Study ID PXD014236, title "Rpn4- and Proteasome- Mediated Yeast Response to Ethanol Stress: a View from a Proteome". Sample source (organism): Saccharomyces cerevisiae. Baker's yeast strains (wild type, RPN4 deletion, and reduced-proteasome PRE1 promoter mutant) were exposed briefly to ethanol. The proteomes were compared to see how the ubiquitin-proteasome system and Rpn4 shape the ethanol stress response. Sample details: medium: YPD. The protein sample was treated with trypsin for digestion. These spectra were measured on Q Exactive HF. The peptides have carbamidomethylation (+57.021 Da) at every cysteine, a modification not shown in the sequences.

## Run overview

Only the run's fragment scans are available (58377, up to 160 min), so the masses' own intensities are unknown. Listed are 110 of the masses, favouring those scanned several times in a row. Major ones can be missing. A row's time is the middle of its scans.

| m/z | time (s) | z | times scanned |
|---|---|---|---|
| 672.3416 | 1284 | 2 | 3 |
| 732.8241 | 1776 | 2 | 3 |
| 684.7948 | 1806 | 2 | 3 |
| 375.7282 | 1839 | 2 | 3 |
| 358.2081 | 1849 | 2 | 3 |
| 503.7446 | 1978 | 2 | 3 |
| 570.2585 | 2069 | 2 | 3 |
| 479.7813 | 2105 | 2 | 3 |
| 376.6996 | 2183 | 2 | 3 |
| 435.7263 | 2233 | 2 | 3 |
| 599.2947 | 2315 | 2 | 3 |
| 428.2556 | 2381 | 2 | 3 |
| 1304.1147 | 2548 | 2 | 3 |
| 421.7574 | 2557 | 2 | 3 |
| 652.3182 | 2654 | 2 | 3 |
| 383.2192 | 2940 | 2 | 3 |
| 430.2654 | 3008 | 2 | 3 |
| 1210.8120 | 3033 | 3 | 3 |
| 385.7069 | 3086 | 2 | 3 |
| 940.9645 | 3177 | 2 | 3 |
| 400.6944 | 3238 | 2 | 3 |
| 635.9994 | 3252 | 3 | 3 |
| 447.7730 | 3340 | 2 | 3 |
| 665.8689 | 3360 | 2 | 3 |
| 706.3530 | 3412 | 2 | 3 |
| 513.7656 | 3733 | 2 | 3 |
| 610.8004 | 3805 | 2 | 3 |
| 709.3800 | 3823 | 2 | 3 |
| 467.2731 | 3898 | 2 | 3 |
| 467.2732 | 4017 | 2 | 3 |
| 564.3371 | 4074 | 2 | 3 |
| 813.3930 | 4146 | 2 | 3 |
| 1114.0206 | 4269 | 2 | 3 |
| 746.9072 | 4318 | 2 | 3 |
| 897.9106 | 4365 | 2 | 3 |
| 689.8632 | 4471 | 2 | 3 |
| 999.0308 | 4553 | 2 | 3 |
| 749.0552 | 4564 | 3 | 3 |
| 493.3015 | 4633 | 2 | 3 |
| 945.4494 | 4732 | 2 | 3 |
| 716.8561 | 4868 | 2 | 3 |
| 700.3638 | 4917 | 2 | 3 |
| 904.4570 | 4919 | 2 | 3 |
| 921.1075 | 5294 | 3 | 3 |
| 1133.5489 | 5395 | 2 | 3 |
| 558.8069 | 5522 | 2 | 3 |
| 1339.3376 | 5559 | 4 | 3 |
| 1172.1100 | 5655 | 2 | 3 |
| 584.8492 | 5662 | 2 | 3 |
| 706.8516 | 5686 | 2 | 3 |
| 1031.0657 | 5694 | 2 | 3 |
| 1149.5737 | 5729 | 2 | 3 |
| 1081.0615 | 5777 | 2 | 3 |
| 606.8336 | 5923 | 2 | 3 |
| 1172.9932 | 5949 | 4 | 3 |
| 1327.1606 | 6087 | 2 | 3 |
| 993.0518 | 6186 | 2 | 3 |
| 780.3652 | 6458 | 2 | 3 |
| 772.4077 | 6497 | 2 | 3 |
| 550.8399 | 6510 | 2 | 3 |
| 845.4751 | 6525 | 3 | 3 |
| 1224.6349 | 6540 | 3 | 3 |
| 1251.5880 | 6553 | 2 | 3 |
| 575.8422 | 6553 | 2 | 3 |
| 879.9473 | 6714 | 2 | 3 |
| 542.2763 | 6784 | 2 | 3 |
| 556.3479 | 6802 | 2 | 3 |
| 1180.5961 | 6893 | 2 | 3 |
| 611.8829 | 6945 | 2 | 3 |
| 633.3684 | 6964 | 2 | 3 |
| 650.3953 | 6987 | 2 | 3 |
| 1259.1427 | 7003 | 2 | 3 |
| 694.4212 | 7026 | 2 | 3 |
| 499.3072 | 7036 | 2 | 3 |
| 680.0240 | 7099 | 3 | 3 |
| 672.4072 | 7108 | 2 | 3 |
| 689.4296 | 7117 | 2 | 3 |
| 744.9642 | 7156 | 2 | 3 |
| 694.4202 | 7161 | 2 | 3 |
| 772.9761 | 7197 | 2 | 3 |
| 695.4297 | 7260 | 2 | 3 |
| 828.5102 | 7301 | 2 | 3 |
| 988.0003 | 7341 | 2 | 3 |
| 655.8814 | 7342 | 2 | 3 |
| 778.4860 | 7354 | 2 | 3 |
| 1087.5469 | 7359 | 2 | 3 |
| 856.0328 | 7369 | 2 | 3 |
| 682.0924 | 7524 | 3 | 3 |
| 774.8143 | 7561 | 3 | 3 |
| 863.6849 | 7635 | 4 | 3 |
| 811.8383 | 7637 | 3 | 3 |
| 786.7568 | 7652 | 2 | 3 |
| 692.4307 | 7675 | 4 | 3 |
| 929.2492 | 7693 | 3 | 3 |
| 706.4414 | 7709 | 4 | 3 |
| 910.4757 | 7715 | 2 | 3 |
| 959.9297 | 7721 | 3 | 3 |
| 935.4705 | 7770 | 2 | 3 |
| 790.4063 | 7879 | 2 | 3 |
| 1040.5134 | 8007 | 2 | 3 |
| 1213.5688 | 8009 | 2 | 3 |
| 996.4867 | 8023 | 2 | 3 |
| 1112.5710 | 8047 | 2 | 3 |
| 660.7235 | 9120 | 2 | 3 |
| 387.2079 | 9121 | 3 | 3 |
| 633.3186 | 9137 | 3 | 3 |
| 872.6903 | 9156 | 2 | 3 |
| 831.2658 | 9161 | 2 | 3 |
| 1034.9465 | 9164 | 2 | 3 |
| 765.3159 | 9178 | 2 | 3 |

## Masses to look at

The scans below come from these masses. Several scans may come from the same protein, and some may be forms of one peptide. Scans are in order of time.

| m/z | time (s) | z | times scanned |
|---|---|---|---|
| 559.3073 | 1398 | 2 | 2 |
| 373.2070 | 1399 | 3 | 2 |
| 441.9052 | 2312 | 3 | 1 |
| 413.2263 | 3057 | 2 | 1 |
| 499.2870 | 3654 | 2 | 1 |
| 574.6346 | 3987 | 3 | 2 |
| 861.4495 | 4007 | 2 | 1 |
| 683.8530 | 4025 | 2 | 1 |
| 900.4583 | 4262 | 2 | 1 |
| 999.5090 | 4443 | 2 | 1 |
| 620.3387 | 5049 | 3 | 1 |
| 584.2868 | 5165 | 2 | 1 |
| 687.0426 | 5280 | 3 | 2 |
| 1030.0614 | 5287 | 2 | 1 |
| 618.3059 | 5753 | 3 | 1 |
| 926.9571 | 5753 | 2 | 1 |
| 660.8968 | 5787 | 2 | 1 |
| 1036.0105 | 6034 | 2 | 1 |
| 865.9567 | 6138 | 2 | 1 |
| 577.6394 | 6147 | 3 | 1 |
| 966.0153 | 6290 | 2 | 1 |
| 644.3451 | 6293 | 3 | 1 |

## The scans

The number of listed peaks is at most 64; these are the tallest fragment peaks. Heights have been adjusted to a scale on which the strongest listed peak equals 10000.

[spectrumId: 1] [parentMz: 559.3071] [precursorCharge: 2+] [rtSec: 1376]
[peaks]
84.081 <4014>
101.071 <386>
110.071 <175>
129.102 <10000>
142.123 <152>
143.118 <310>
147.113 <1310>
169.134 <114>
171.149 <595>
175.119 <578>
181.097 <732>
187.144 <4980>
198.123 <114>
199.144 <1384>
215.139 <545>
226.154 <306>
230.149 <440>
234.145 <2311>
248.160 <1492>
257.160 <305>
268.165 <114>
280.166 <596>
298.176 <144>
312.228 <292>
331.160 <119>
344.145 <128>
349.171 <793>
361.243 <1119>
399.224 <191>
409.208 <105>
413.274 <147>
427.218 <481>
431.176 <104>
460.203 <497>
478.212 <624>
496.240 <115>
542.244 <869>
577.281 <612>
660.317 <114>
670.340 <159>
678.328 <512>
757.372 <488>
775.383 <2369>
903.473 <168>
Ions assigned: {"imm. K-NH3": 84.081, "y1-H2O": 129.102, "y1": 147.113, "a2": 187.144, "b2": 215.139, "y2": 234.145, "internal PTV-H2O": 280.166, "internal PTV": 298.176, "y3-H2O": 331.160, "internal VED": 344.145, "y3": 349.171, "internal PTVE": 427.218, "internal VEDS": 431.176, "y4-H2O": 460.203, "y4": 478.212, "internal PTVED": 542.244, "y5": 577.281, "y6-H2O": 660.317, "y6": 678.328, "y7-H2O": 757.372, "y7": 775.383, "y8": 903.473}
Peptide call: TIKPTVEDSK - almost certain

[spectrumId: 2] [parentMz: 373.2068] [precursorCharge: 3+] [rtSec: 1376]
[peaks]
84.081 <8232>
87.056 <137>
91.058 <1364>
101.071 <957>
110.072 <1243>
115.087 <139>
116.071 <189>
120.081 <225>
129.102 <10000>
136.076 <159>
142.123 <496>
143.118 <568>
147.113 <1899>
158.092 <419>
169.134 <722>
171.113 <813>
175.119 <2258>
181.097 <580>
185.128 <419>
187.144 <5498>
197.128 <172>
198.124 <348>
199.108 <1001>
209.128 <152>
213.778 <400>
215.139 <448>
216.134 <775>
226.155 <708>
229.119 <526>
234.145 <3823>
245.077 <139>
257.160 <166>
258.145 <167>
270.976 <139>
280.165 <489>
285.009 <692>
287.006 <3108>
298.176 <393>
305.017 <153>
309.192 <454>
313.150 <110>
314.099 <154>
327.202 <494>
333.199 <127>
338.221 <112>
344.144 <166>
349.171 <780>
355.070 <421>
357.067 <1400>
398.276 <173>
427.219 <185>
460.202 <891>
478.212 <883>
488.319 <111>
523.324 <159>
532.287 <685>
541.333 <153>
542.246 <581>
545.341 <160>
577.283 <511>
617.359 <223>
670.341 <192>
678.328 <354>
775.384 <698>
Same neutral mass as scan 1, at another charge and at about the same time. Shared peaks include that scan's b2, y1, y2, y3, y4, y5, y6 and y7.
Ions assigned: {"imm. K-NH3": 84.081, "y1-H2O": 129.102, "y1": 147.113, "a2": 187.144, "b2-H2O": 197.128, "b2": 215.139, "y2-H2O": 216.134, "y2": 234.145, "internal PTV-H2O": 280.165, "internal PTV": 298.176, "internal KPT-H2O": 309.192, "internal KPT": 327.202, "internal VED": 344.144, "y3": 349.171, "internal PTVE": 427.219, "y4-H2O": 460.202, "y4": 478.212, "b5-H2O": 523.324, "b5": 541.333, "internal PTVED": 542.246, "y5": 577.283, "y6": 678.328, "y7": 775.384}
Peptide call: TIKPTVEDSK - almost certain

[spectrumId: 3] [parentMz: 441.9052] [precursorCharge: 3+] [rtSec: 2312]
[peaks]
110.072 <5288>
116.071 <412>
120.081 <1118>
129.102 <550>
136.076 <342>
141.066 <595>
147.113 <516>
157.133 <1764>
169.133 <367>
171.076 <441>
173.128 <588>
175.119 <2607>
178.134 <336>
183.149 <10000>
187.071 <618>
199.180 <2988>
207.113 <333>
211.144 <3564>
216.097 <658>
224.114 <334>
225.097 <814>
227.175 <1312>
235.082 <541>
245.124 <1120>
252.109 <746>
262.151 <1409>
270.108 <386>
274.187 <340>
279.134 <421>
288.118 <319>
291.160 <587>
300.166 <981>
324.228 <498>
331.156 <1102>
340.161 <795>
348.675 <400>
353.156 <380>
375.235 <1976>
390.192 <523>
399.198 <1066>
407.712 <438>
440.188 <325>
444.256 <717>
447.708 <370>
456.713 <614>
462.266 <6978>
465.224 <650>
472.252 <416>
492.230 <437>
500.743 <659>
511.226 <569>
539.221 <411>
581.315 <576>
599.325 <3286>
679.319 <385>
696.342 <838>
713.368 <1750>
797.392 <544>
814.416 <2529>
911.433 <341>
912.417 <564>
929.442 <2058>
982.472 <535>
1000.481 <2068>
Ions assigned: {"imm. H": 110.072, "y1": 175.119, "a2": 183.149, "internal AD": 187.071, "internal LL-CO": 199.180, "b2": 211.144, "internal TN": 216.097, "internal NH-CO": 224.114, "internal HS": 225.097, "internal LL": 227.175, "y2-NH3": 245.124, "internal NH": 252.109, "y2": 262.151, "internal ADT-H2O": 270.108, "internal ADT": 288.118, "y5-H2O++": 291.160, "y5++": 300.166, "b3": 324.228, "y6-NH3++": 348.675, "internal TNH": 353.156, "y3": 375.235, "y7-NH3++": 399.198, "y7++": 407.712, "internal TNHS": 440.188, "y4-H2O": 444.256, "y8-NH3++": 456.713, "y4": 462.266, "y8++": 465.224, "y9-NH3++": 492.230, "y9++": 500.743, "y5-H2O": 581.315, "y5": 599.325, "y6-NH3": 696.342, "y6": 713.368, "y7-NH3": 797.392, "y7": 814.416, "y8-H2O": 911.433, "y8-NH3": 912.417, "y8": 929.442, "y9-H2O": 982.472, "y9": 1000.481}
Peptide call: PLLADTNHSLSR - almost certain

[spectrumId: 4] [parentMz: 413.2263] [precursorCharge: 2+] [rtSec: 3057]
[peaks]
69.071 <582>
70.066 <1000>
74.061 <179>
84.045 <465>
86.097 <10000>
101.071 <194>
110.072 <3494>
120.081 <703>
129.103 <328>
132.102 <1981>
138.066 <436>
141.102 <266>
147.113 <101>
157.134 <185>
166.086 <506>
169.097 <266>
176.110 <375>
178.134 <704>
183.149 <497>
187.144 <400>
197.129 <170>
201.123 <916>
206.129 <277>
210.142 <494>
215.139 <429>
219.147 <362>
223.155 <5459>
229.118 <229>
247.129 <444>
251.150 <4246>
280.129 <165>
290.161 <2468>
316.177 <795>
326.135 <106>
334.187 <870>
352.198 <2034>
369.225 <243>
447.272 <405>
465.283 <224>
Ions assigned: {"imm. T": 74.061, "imm. L/I": 86.097, "imm. H": 110.072, "y1": 132.102, "internal IT-CO": 187.144, "internal IT-H2O": 197.129, "internal IT": 215.139, "a2": 223.155, "y2-H2O": 229.118, "y2": 247.129, "b2": 251.150, "b3-H2O": 334.187, "b3": 352.198, "b4-H2O": 447.272, "b4": 465.283}
Peptide call: HITINDL - highly likely

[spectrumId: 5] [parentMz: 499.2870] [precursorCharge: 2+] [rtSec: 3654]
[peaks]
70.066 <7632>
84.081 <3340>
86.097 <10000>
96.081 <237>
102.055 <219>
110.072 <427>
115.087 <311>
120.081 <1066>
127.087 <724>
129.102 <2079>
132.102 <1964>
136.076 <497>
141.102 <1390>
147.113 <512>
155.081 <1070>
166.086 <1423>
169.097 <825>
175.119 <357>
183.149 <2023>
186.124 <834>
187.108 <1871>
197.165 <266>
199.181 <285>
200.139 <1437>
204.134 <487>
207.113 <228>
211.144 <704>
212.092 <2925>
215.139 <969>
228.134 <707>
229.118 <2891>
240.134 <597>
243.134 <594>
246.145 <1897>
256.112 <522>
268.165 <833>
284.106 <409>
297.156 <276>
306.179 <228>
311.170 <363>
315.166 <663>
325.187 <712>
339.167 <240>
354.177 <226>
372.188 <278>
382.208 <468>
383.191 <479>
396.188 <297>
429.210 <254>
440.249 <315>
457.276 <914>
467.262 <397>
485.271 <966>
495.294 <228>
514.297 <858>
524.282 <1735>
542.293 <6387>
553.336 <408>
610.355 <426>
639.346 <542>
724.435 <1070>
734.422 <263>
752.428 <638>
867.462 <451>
Ions assigned: {"imm. P": 70.066, "imm. K-NH3": 84.081, "imm. L/I": 86.097, "imm. E": 102.055, "internal GP-CO": 127.087, "y1": 132.102, "internal GP": 155.081, "internal PI-CO": 183.149, "internal PI": 211.144, "y2-H2O": 228.134, "y2-NH3": 229.118, "b2-H2O": 240.134, "y2": 246.145, "internal LGP": 268.165, "b3-H2O": 297.156, "b7-H2O++": 311.170, "b3": 315.166, "internal PIN": 325.187, "b4-H2O": 354.177, "b4": 372.188, "internal GPIN": 382.208, "a5": 457.276, "b5-H2O": 467.262, "b5": 485.271, "a6": 514.297, "b6-H2O": 524.282, "b6": 542.293, "b7": 639.346, "a8": 724.435, "b8-H2O": 734.422, "b8": 752.428}
Peptide call: KEGGLGPINI - almost certain

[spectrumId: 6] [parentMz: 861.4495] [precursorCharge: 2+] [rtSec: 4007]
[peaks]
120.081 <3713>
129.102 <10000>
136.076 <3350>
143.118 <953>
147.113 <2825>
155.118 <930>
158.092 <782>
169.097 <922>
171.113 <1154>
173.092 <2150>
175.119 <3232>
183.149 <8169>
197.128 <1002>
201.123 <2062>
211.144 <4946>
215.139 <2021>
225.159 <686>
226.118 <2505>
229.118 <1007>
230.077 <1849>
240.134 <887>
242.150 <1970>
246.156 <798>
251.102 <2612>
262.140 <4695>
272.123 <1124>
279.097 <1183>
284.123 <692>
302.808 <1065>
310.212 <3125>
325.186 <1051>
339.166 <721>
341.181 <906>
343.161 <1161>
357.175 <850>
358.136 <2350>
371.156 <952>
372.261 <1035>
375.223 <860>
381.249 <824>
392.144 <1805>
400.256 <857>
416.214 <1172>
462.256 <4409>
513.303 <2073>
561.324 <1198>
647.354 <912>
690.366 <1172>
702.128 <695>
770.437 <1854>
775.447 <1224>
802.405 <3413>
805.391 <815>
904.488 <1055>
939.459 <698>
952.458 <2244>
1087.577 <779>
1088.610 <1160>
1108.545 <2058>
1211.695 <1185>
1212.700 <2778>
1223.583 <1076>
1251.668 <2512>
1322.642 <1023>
Ions assigned: {"imm. F": 120.081, "y1-H2O": 129.102, "y1": 147.113, "y2": 262.140, "internal VDG": 272.123, "a4": 372.261, "y3": 375.223, "internal FDE": 392.144, "b4": 400.256, "y4": 462.256, "y5": 561.324, "y6": 690.366, "b8": 770.437, "y7": 805.391, "y8": 952.458, "y10": 1108.545, "y11": 1223.583, "y12": 1322.642}
Peptide call: KTAVVDGVFDEVSLDK - almost certain

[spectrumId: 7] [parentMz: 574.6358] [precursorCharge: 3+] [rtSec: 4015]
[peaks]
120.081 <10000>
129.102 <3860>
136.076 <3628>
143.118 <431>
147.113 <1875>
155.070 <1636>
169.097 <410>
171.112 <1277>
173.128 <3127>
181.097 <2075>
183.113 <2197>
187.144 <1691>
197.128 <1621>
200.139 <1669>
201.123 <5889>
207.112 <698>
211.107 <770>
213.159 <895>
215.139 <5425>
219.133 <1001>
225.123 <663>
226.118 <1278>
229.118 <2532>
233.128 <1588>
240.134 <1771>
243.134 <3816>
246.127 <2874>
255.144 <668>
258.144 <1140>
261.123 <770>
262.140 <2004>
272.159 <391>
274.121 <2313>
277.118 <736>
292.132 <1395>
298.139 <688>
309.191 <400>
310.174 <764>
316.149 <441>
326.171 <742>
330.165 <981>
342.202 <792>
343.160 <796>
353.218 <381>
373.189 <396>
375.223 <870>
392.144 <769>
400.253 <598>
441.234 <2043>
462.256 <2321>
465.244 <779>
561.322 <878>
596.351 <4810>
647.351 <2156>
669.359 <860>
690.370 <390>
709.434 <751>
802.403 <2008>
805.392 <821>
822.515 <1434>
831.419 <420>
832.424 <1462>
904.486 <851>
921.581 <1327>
Same neutral mass as scan 6, at another charge and at about the same time. Recurring here: that scan's b4, y1, y2, y3, y4, y5, y6 and y7.
Ions assigned: {"imm. F": 120.081, "y1-H2O": 129.102, "y1": 147.113, "y2": 262.140, "y5-H2O++": 272.159, "internal EVS-H2O": 298.139, "internal EVS": 316.149, "y3": 375.223, "internal FDE": 392.144, "b4": 400.253, "y4": 462.256, "y5": 561.322, "y6": 690.370, "y7": 805.392}
Peptide call: KTAVVDGVFDEVSLDK - almost certain

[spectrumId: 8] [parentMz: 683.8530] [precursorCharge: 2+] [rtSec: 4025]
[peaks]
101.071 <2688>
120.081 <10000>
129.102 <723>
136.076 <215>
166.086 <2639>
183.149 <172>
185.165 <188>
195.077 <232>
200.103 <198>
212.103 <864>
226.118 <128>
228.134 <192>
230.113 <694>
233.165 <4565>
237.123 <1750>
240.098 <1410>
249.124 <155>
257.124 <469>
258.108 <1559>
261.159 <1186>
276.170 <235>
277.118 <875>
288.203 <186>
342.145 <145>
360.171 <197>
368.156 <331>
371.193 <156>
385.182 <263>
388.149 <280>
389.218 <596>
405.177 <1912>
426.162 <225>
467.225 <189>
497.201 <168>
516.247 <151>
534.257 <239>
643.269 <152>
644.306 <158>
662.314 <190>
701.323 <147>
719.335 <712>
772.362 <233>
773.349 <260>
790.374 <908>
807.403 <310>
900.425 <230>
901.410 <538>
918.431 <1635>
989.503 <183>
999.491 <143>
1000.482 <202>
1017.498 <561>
Ions assigned: {"imm. Q": 101.071, "imm. F": 120.081, "internal AQ": 200.103, "internal QV": 228.134, "internal EQ-CO": 230.113, "internal LF-CO": 233.165, "y2": 237.123, "internal EQ-H2O": 240.098, "internal FE-CO": 249.124, "internal QGA": 257.124, "internal EQ": 258.108, "internal LF": 261.159, "b2": 276.170, "internal FE": 277.118, "b6++": 360.171, "internal QGAQ": 385.182, "b4-H2O": 516.247, "b4": 534.257, "b5-H2O": 644.306, "b5": 662.314, "b6-H2O": 701.323, "b6": 719.335, "b7-H2O": 772.362, "b7-NH3": 773.349, "b7": 790.374, "b8-H2O": 900.425, "b8-NH3": 901.410, "b8": 918.431, "a9": 989.503, "b9-H2O": 999.491, "b9": 1017.498}
Peptide call: KFEEQGAQVLFA - almost certain

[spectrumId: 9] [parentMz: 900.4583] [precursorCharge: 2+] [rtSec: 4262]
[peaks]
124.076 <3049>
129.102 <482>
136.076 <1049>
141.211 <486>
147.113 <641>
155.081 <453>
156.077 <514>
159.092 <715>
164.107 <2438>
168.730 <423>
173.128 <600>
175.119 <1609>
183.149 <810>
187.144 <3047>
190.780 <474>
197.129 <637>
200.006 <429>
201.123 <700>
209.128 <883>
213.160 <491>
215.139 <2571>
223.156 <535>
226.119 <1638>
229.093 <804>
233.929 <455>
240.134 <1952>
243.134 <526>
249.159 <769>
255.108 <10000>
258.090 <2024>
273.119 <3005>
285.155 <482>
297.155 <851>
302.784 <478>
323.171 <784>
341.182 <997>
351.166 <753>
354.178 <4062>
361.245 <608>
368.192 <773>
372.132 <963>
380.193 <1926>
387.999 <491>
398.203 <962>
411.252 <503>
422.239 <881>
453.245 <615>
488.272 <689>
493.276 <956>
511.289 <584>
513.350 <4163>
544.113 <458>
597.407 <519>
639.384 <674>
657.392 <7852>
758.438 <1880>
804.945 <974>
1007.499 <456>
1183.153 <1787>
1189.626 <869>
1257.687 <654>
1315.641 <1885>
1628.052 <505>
Ions assigned: {"y1-H2O": 129.102, "y1": 147.113, "imm. W": 159.092, "internal PGA": 226.119, "b3-H2O": 255.108, "b3": 273.119, "internal PGAA": 297.155, "b4-H2O": 354.178, "y3": 361.245, "internal PCN": 372.132, "internal PGAAT": 398.203, "internal PGAATI": 511.289, "y7-H2O": 639.384, "y7": 657.392, "y8": 758.438, "y12": 1315.641}
Peptide call: NGTVLPCNWTPGAATIK - highly likely

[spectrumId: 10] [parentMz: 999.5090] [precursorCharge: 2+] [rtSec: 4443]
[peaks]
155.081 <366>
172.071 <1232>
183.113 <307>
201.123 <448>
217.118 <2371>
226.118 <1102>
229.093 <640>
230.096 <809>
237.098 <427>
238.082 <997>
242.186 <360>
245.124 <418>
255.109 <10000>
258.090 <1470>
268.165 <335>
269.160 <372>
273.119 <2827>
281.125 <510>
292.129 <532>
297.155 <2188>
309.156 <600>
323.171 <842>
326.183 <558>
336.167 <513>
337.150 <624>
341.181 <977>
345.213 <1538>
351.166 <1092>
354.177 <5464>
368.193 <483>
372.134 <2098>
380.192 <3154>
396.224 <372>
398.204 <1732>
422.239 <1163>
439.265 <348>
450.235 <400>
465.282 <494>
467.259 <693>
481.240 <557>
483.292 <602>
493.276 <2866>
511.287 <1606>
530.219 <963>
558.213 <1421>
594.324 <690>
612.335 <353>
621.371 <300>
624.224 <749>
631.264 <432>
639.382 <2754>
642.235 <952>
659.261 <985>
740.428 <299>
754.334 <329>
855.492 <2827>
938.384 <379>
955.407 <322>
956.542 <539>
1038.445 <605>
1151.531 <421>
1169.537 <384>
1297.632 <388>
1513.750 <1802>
Relative to scan 9, this peptide measures about 198.10 Da heavier. Recurring here: scan 9's b3. Moved by the same mass: that scan's y1 to 345.213 (y3 here), y7 to 855.492 (y9 here), y8 to 956.542 (y10 here), y12 to 1513.750 (y14 here).
Ions assigned: {"internal PG": 155.081, "b2": 172.071, "internal TV-H2O": 183.113, "internal TV": 201.123, "y2": 217.118, "internal PGA": 226.118, "internal PC-CO": 230.096, "internal IK": 242.186, "a3": 245.124, "b3-H2O": 255.109, "internal PC": 258.090, "b3": 273.119, "internal PGAA": 297.155, "y3": 345.213, "b4-H2O": 354.177, "internal PCN": 372.134, "internal PGAAT": 398.204, "b5-H2O": 467.259, "internal PGAATI": 511.287, "internal PCNW": 558.213, "internal PCNWT": 659.261, "y8-H2O": 740.428, "y9": 855.492, "y10": 956.542, "y14": 1513.750}
Peptide call: NGTVLPCNWTPGAATIKPT - highly likely

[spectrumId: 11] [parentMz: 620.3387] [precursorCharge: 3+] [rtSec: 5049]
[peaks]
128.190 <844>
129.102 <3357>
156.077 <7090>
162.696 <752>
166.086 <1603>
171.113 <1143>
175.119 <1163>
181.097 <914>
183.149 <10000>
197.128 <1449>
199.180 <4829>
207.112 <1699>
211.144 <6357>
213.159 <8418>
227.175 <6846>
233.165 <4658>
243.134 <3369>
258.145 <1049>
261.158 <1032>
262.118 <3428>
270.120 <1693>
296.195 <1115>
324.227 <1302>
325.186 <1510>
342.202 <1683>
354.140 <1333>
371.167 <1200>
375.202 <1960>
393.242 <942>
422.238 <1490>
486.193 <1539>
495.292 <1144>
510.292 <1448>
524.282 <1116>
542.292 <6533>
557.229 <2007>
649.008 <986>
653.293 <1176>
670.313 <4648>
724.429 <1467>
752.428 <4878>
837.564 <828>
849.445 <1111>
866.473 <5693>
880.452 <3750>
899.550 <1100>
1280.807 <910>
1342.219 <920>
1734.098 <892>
Ions assigned: {"y1": 156.077, "b2": 258.145, "y2": 270.120, "internal IPL": 324.227, "internal PIN": 325.186, "y3-NH3": 354.140, "y3": 371.167, "y4": 486.193, "internal PLLAD": 510.292, "b6-H2O": 524.282, "b6": 542.292, "y5": 557.229, "y6-NH3": 653.293, "y6": 670.313, "a8": 724.429, "b8": 752.428, "b9-NH3": 849.445, "b9": 866.473, "y8": 880.452}
Peptide call: KEGGLGPINIPLLADTNH - almost certain

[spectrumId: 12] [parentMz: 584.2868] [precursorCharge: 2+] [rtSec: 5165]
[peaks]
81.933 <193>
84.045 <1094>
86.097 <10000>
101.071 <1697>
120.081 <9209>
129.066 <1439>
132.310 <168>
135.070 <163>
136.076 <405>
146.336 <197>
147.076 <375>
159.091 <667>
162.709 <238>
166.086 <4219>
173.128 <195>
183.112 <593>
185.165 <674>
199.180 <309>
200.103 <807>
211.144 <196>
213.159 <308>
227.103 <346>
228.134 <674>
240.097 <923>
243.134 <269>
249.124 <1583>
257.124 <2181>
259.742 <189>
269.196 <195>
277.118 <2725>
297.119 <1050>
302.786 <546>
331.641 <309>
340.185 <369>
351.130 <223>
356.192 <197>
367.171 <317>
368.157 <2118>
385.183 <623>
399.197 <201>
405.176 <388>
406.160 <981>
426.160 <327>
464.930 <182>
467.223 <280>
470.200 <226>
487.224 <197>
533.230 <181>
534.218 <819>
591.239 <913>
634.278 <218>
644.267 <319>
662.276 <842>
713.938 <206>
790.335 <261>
Ions assigned: {"imm. E-H2O": 84.045, "imm. L/I": 86.097, "imm. Q": 101.071, "imm. F": 120.081, "internal GA": 129.066, "y1": 166.086, "internal VL-CO": 185.165, "internal AQ": 200.103, "internal VL": 213.159, "internal QV": 228.134, "a2": 249.124, "internal QGA": 257.124, "b2": 277.118, "internal GAQV": 356.192, "internal QGAQ": 385.183, "b3": 406.160, "b4": 534.218, "b5": 591.239, "a6": 634.278, "b6-H2O": 644.267, "b6": 662.276, "b7": 790.335}
Peptide call: FEEQGAQVLF - almost certain

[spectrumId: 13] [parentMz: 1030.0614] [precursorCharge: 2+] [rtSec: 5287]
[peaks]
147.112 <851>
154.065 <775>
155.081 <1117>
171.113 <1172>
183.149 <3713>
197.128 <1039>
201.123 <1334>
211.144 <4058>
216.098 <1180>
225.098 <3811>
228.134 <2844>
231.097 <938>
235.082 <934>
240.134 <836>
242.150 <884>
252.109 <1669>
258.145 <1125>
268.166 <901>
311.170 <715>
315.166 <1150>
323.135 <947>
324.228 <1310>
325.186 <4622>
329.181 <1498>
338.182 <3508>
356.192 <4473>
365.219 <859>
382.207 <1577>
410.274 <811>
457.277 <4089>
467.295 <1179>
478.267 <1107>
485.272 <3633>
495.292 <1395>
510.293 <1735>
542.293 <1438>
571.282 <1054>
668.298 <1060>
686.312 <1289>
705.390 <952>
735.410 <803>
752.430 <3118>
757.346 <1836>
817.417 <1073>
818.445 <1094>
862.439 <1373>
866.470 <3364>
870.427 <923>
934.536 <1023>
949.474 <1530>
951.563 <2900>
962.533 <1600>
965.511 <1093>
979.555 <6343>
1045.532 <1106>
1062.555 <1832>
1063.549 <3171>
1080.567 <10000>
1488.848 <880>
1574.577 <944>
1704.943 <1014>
Relative to scan 11, this peptide measures about 200.11 Da heavier. Recurring here: that scan's b2, b6, b8 and b9. Shifted by that mass: that scan's y1 to 356.192 (y3 here), y3 to 571.282 (y5 here), y4 to 686.312 (y6 here), y5 to 757.346 (y7 here), y6 to 870.427 (y8 here).
Ions assigned: {"internal GP": 155.081, "internal GL": 171.113, "internal PI-CO": 183.149, "y2-H2O": 201.123, "internal PI": 211.144, "internal TN": 216.098, "internal HS": 225.098, "internal IN": 228.134, "b2-H2O": 240.134, "internal NH": 252.109, "b2": 258.145, "internal LGP": 268.166, "b3": 315.166, "internal IPL": 324.228, "internal PIN": 325.186, "y3-H2O": 338.182, "y3": 356.192, "internal GPIN": 382.207, "a5": 457.277, "b5": 485.272, "internal PLLAD": 510.293, "b6": 542.293, "y5": 571.282, "y6-H2O": 668.298, "y6": 686.312, "b8-NH3": 735.410, "b8": 752.430, "y7": 757.346, "b9": 866.470, "y8": 870.427, "a10": 951.563, "b10-NH3": 962.533, "y9-H2O": 965.511, "b10": 979.555, "y10-H2O": 1062.555, "y10-NH3": 1063.549, "y10": 1080.567, "b15": 1488.848}
Peptide call: KEGGLGPINIPLLADTNHSL - almost certain

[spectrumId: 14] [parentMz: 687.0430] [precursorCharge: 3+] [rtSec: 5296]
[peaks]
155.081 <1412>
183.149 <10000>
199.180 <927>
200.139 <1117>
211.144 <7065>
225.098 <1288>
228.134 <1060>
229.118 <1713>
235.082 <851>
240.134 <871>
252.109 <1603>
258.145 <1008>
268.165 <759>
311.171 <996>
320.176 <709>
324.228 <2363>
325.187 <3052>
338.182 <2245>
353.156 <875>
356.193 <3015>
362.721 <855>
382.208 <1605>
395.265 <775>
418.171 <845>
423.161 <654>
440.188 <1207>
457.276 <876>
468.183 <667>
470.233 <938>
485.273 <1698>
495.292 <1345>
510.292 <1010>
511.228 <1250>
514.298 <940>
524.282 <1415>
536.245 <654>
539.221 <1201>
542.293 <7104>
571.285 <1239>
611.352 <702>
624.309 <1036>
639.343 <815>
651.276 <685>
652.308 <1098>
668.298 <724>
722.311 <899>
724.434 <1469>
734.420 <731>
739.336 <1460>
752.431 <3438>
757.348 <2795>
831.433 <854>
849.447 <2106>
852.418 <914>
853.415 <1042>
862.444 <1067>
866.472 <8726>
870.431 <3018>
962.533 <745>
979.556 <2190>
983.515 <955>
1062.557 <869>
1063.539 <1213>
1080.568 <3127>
Same neutral mass as scan 13, in a different charge state and at about the same time. Shared peaks include scan 13's b8, b9, b10, y3, y5, y7, y8 and y10.
Ions assigned: {"internal GP": 155.081, "internal PI-CO": 183.149, "internal IN-CO": 200.139, "internal PI": 211.144, "internal HS": 225.098, "internal IN": 228.134, "b2-H2O": 240.134, "internal NH": 252.109, "b2": 258.145, "internal LGP": 268.165, "b7-H2O++": 311.171, "b7++": 320.176, "internal IPL": 324.228, "internal PIN": 325.187, "y3-H2O": 338.182, "internal TNH": 353.156, "y3": 356.193, "internal GPIN": 382.208, "internal PLLA": 395.265, "internal TNHS": 440.188, "a5": 457.276, "internal DTNH": 468.183, "y4": 470.233, "b5": 485.273, "internal PLLAD": 510.292, "a6": 514.298, "b6-H2O": 524.282, "b6": 542.293, "y5": 571.285, "a7": 611.352, "b7": 639.343, "y6-H2O": 668.298, "a8": 724.434, "b8-H2O": 734.420, "y7-H2O": 739.336, "b8": 752.431, "y7": 757.348, "b9-NH3": 849.447, "y8-H2O": 852.418, "b9": 866.472, "y8": 870.431, "b10-NH3": 962.533, "b10": 979.556, "y9": 983.515, "y10-H2O": 1062.557, "y10-NH3": 1063.539, "y10": 1080.568}
Peptide call: KEGGLGPINIPLLADTNHSL - almost certain

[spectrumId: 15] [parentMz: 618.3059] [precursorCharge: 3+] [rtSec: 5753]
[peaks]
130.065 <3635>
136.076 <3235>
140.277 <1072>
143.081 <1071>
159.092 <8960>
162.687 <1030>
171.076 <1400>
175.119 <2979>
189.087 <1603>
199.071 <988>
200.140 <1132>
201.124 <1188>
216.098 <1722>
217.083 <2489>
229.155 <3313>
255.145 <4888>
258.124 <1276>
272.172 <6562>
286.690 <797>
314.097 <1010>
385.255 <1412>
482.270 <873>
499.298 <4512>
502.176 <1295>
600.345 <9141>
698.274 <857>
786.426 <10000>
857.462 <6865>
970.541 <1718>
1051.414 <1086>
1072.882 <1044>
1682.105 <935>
Ions assigned: {"imm. Y": 136.076, "imm. W": 159.092, "b2-H2O": 171.076, "y1": 175.119, "b2": 189.087, "internal TD-H2O": 199.071, "internal SL": 201.124, "internal TN": 216.098, "internal TD": 217.083, "y2-NH3": 255.145, "internal AW": 258.124, "y2": 272.172, "y3": 385.255, "y4-NH3": 482.270, "y4": 499.298, "b5-H2O": 502.176, "y5": 600.345, "y6": 786.426, "y7": 857.462, "y8": 970.541}
Peptide call: STDSEYSLLAWTNIPR - more likely than not; or STDSEYSLLAWTNLPR - less likely
These differ only by I and L, which have the same mass.

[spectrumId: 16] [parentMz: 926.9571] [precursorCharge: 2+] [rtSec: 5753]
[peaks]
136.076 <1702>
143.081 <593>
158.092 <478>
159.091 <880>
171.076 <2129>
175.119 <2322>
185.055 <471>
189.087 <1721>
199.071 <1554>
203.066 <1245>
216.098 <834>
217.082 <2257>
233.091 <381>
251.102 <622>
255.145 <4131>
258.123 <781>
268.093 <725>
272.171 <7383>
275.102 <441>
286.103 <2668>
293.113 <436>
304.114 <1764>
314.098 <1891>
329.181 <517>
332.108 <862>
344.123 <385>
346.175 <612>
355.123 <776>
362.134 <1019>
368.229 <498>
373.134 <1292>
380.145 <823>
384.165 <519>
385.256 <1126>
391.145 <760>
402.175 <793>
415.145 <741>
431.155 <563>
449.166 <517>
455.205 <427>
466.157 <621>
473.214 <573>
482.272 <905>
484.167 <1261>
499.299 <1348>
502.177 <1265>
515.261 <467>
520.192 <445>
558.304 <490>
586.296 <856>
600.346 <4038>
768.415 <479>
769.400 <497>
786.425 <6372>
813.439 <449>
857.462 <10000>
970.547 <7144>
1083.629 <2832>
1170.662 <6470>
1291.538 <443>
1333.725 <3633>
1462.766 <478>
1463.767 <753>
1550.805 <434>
Ions assigned: {"imm. Y": 136.076, "y1-NH3": 158.092, "imm. W": 159.091, "b2-H2O": 171.076, "y1": 175.119, "internal DS-H2O": 185.055, "b2": 189.087, "internal TD-H2O": 199.071, "internal DS": 203.066, "internal TN": 216.098, "internal TD": 217.082, "internal YS-H2O": 233.091, "internal YS": 251.102, "y2-NH3": 255.145, "internal AW": 258.123, "y2": 272.171, "internal EY-H2O": 275.102, "b3-H2O": 286.103, "internal EY": 293.113, "b3": 304.114, "internal DSE-H2O": 314.098, "internal TNI": 329.181, "internal DSE": 332.108, "internal SEY-H2O": 362.134, "y3-NH3": 368.229, "b4-H2O": 373.134, "internal SEY": 380.145, "internal WTN-H2O": 384.165, "y3": 385.256, "b4": 391.145, "internal WTN": 402.175, "internal AWTN": 473.214, "y4-NH3": 482.272, "y4": 499.299, "b5-H2O": 502.177, "internal WTNI": 515.261, "b5": 520.192, "y5": 600.346, "y6-H2O": 768.415, "y6-NH3": 769.400, "y6": 786.425, "y7": 857.462, "y8": 970.547, "y9": 1083.629, "y10": 1170.662, "y11": 1333.725, "y12": 1462.766, "y12 isotope": 1463.767}
Peptide call: STDSEYSLLAWTNIPR - more likely than not; or STDSEYSLLAWTNLPR - less likely
These differ only by I and L, which have the same mass.

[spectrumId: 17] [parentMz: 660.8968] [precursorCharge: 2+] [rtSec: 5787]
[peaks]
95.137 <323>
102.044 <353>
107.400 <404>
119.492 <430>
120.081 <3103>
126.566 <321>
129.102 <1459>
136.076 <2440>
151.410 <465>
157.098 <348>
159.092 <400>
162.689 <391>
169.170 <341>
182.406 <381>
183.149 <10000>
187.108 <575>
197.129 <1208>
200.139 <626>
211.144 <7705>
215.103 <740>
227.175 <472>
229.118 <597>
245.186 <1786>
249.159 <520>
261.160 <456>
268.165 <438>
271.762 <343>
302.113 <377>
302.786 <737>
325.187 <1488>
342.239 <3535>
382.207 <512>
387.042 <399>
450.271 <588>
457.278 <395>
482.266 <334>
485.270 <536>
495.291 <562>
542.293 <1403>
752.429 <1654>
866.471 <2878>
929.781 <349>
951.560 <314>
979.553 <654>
Compared with scan 5, the neutral mass is about 323.22 Da heavier. Shared peaks include scan 5's b5, b6 and b8.
Ions assigned: {"y2-H2O": 227.175, "y2": 245.186, "internal LGP": 268.165, "internal PIN": 325.187, "y3": 342.239, "internal GPIN": 382.207, "a5": 457.278, "b5": 485.270, "b6": 542.293, "b8": 752.429, "b9": 866.471, "a10": 951.560, "b10": 979.553}
Peptide call: KEGGLGPINIPLL - almost certain

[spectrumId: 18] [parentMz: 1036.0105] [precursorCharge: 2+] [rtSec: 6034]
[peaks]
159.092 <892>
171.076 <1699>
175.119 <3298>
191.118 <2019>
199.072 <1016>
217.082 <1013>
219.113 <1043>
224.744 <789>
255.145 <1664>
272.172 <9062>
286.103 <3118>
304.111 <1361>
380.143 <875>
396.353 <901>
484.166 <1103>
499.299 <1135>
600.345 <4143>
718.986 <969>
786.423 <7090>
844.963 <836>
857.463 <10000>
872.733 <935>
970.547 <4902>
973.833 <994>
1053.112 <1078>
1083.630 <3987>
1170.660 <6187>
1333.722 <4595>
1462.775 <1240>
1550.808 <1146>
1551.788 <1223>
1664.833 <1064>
Ions assigned: {"imm. W": 159.092, "y1": 175.119, "a2": 191.118, "internal TD-H2O": 199.072, "internal TD": 217.082, "b2": 219.113, "y2-NH3": 255.145, "y2": 272.172, "internal STD-H2O": 286.103, "internal STD": 304.111, "internal SEY": 380.143, "y4": 499.299, "y5": 600.345, "y6": 786.423, "y7": 857.463, "y8": 970.547, "y9": 1083.630, "y10": 1170.660, "y11": 1333.722, "y12": 1462.775, "y14": 1664.833}
Peptide call: FASTDSEYSLLAWTNIPR - more likely than not; or FASTDSEYSLLAWTNLPR - less likely
These differ only by I and L, which have the same mass.

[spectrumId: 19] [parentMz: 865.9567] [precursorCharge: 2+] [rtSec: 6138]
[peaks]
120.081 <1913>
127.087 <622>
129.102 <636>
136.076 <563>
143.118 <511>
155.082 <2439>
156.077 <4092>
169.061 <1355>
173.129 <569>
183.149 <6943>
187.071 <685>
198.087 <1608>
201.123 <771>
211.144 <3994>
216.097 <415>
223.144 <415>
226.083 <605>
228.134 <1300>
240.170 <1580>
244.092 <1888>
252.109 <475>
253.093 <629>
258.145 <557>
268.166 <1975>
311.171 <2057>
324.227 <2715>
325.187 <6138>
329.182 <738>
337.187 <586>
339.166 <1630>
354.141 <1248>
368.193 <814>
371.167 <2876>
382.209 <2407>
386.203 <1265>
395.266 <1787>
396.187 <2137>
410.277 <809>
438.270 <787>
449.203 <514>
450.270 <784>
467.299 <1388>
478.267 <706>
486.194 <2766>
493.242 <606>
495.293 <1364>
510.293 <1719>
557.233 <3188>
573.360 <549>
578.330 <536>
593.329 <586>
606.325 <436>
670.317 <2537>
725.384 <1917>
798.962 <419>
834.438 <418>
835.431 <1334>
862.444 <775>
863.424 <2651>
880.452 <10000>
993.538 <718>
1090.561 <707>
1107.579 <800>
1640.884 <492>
Relative to scan 11, this peptide measures about 128.10 Da lighter. Recurring here: scan 11's y1, y3, y4, y5, y6 and y8.
Ions assigned: {"internal GP-CO": 127.087, "internal GP": 155.082, "y1": 156.077, "b2-H2O": 169.061, "internal PI-CO": 183.149, "b2": 187.071, "internal PI": 211.144, "a3": 216.097, "b3-H2O": 226.083, "internal IN": 228.134, "b3": 244.092, "y2-H2O": 252.109, "y2-NH3": 253.093, "internal LGP": 268.166, "internal IPL": 324.227, "internal PIN": 325.187, "b4-H2O": 339.166, "y3-NH3": 354.141, "y3": 371.167, "internal GPIN": 382.209, "internal PLLA": 395.266, "b5-H2O": 396.187, "internal PINI": 438.270, "y4": 486.194, "b6-H2O": 493.242, "internal PLLAD": 510.293, "y5": 557.233, "b7-H2O": 606.325, "y6": 670.317, "b9-NH3": 834.438, "y8-H2O": 862.444, "y8-NH3": 863.424, "y8": 880.452, "y9": 993.538, "y10-NH3": 1090.561, "y10": 1107.579}
Peptide call: EGGLGPINIPLLADTNH - almost certain

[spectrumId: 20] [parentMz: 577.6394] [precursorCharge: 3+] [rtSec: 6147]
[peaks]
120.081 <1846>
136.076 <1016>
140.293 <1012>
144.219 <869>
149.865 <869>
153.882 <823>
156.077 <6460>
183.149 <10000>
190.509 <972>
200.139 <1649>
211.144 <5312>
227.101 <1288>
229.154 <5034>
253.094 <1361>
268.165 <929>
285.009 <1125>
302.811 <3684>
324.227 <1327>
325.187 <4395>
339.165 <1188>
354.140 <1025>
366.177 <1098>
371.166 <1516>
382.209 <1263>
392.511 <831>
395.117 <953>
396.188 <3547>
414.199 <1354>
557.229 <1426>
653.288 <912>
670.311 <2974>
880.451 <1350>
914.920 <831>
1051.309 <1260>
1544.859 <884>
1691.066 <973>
Same neutral mass as scan 19, in a different charge state and at about the same time. The peaks in common include scan 19's y1, y3, y5, y6 and y8.
Ions assigned: {"y1": 156.077, "y2-NH3": 253.094, "internal LGP": 268.165, "internal IPL": 324.227, "internal PIN": 325.187, "b4-H2O": 339.165, "y3-NH3": 354.140, "y3": 371.166, "internal GPIN": 382.209, "b5-H2O": 396.188, "b5": 414.199, "y5": 557.229, "y6-NH3": 653.288, "y6": 670.311, "y8": 880.451, "y15": 1544.859}
Peptide call: EGGLGPINIPLLADTNH - highly likely

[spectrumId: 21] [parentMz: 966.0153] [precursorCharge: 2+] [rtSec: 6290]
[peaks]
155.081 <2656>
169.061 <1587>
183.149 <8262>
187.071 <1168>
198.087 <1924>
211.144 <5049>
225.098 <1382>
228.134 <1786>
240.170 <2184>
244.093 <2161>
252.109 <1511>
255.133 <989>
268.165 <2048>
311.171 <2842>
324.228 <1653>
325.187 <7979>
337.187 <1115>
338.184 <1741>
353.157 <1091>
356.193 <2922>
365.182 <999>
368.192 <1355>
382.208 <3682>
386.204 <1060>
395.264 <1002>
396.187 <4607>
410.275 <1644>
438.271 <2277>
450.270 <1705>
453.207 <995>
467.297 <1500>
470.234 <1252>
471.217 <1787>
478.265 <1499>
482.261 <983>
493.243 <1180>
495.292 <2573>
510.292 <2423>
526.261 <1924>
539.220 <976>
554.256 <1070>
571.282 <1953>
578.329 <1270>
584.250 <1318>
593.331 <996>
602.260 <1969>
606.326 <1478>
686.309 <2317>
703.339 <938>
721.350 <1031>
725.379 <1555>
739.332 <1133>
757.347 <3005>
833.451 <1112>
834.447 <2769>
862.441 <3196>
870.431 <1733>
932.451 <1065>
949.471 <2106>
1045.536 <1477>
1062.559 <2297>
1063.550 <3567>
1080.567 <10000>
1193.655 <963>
Relative to scan 14, the neutral mass is about 128.09 Da lighter. Shared peaks include scan 14's y3, y4, y5, y7, y8 and y10.
Ions assigned: {"b2-H2O": 169.061, "b2": 187.071, "internal GGL": 228.134, "b3": 244.093, "internal LGP": 268.165, "internal IPL": 324.228, "internal PIN": 325.187, "y3-H2O": 338.184, "internal TNH": 353.157, "y3": 356.193, "internal GPIN": 382.208, "internal PLLA": 395.264, "b5-H2O": 396.187, "internal PINI": 438.271, "y4-NH3": 453.207, "y4": 470.234, "b6-H2O": 493.243, "internal PLLAD": 510.292, "y5-NH3": 554.256, "y5": 571.282, "b7-H2O": 606.326, "y6": 686.309, "b8-NH3": 721.350, "y7-H2O": 739.332, "y7": 757.347, "b9-H2O": 833.451, "y8": 870.431, "y10-H2O": 1062.559, "y10-NH3": 1063.550, "y10": 1080.567, "y11": 1193.655}
Peptide call: EGGLGPINIPLLADTNHSL - almost certain

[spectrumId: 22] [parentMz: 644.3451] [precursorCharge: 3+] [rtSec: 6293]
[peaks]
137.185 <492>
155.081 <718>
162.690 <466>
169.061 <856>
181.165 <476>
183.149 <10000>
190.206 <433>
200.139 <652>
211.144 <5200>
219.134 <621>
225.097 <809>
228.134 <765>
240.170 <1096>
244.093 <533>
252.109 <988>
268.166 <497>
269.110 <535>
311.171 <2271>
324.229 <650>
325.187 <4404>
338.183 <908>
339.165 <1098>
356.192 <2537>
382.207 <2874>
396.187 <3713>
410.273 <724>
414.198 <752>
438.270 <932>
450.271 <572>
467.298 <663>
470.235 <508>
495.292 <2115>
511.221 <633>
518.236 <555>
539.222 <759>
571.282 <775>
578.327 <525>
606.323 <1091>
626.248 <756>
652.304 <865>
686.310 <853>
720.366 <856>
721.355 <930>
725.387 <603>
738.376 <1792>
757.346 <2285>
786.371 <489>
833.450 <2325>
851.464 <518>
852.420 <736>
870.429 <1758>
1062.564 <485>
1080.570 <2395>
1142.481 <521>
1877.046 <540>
Same neutral mass as scan 21, at another charge and at about the same time. Shared peaks include that scan's b3, y3, y4, y5, y6, y7, y8 and y10.
Ions assigned: {"b2-H2O": 169.061, "y2": 219.134, "internal GGL": 228.134, "b3": 244.093, "internal LGP": 268.166, "internal IPL": 324.229, "internal PIN": 325.187, "y3-H2O": 338.183, "b4-H2O": 339.165, "y3": 356.192, "internal GPIN": 382.207, "b5-H2O": 396.187, "b5": 414.198, "internal PINI": 438.270, "y4": 470.235, "y5": 571.282, "b7-H2O": 606.323, "y6": 686.310, "b8-H2O": 720.366, "b8-NH3": 721.355, "b8": 738.376, "y7": 757.346, "b9-H2O": 833.450, "b9": 851.464, "y8-H2O": 852.420, "y8": 870.429, "y10-H2O": 1062.564, "y10": 1080.570}
Peptide call: EGGLGPINIPLLADTNHSL - almost certain

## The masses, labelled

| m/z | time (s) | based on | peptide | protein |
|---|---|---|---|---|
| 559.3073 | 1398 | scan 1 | TIKPTVEDSK | TSA1 |
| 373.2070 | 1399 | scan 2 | TIKPTVEDSK | TSA1 |
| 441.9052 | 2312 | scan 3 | PLLADTNHSLSR | TSA1 |
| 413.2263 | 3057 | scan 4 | HITINDL | TSA1 (or a close relative) |
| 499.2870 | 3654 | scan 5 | KEGGLGPINI | TSA1 |
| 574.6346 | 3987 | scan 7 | KTAVVDGVFDEVSLDK | TSA1 |
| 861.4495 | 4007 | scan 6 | KTAVVDGVFDEVSLDK | TSA1 |
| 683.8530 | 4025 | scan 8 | KFEEQGAQVLFA | TSA1 |
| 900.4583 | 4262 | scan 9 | NGTVLPCNWTPGAATIK | TSA1 (or a close relative) |
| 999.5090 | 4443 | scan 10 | NGTVLPCNWTPGAATIKPT | TSA1 |
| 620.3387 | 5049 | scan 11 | KEGGLGPINIPLLADTNH | TSA1 |
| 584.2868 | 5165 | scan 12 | FEEQGAQVLF | TSA1 |
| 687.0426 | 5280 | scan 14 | KEGGLGPINIPLLADTNHSL | TSA1 |
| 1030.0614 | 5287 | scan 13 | KEGGLGPINIPLLADTNHSL | TSA1 |
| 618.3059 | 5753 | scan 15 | STDSEYSLLAWTNIPR (I or L uncertain) | TSA1 (or a close relative) |
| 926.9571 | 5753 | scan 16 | STDSEYSLLAWTNIPR (I or L uncertain) | TSA1 (or a close relative) |
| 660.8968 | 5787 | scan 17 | KEGGLGPINIPLL | TSA1 |
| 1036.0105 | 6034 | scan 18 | FASTDSEYSLLAWTNIPR (I or L uncertain) | TSA1 (or a close relative) |
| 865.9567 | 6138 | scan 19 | EGGLGPINIPLLADTNH | TSA1 |
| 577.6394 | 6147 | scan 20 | EGGLGPINIPLLADTNH | TSA1 |
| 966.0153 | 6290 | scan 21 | EGGLGPINIPLLADTNHSL | TSA1 |
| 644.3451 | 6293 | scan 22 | EGGLGPINIPLLADTNHSL | TSA1 |

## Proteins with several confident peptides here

- Scans 1, 2, 3, 4, 5, 6, 7, 8, 9, 10, 11, 12, 13, 14, 15, 16, 17, 18, 19, 20, 21 and 22: 16 peptides of Peroxiredoxin TSA1 (TSA1, P34760). These scans cover residues 14-29, 61-110, 137-143 and 165-188 of its 196 residues. 4 of the peptides could also come from a close relative.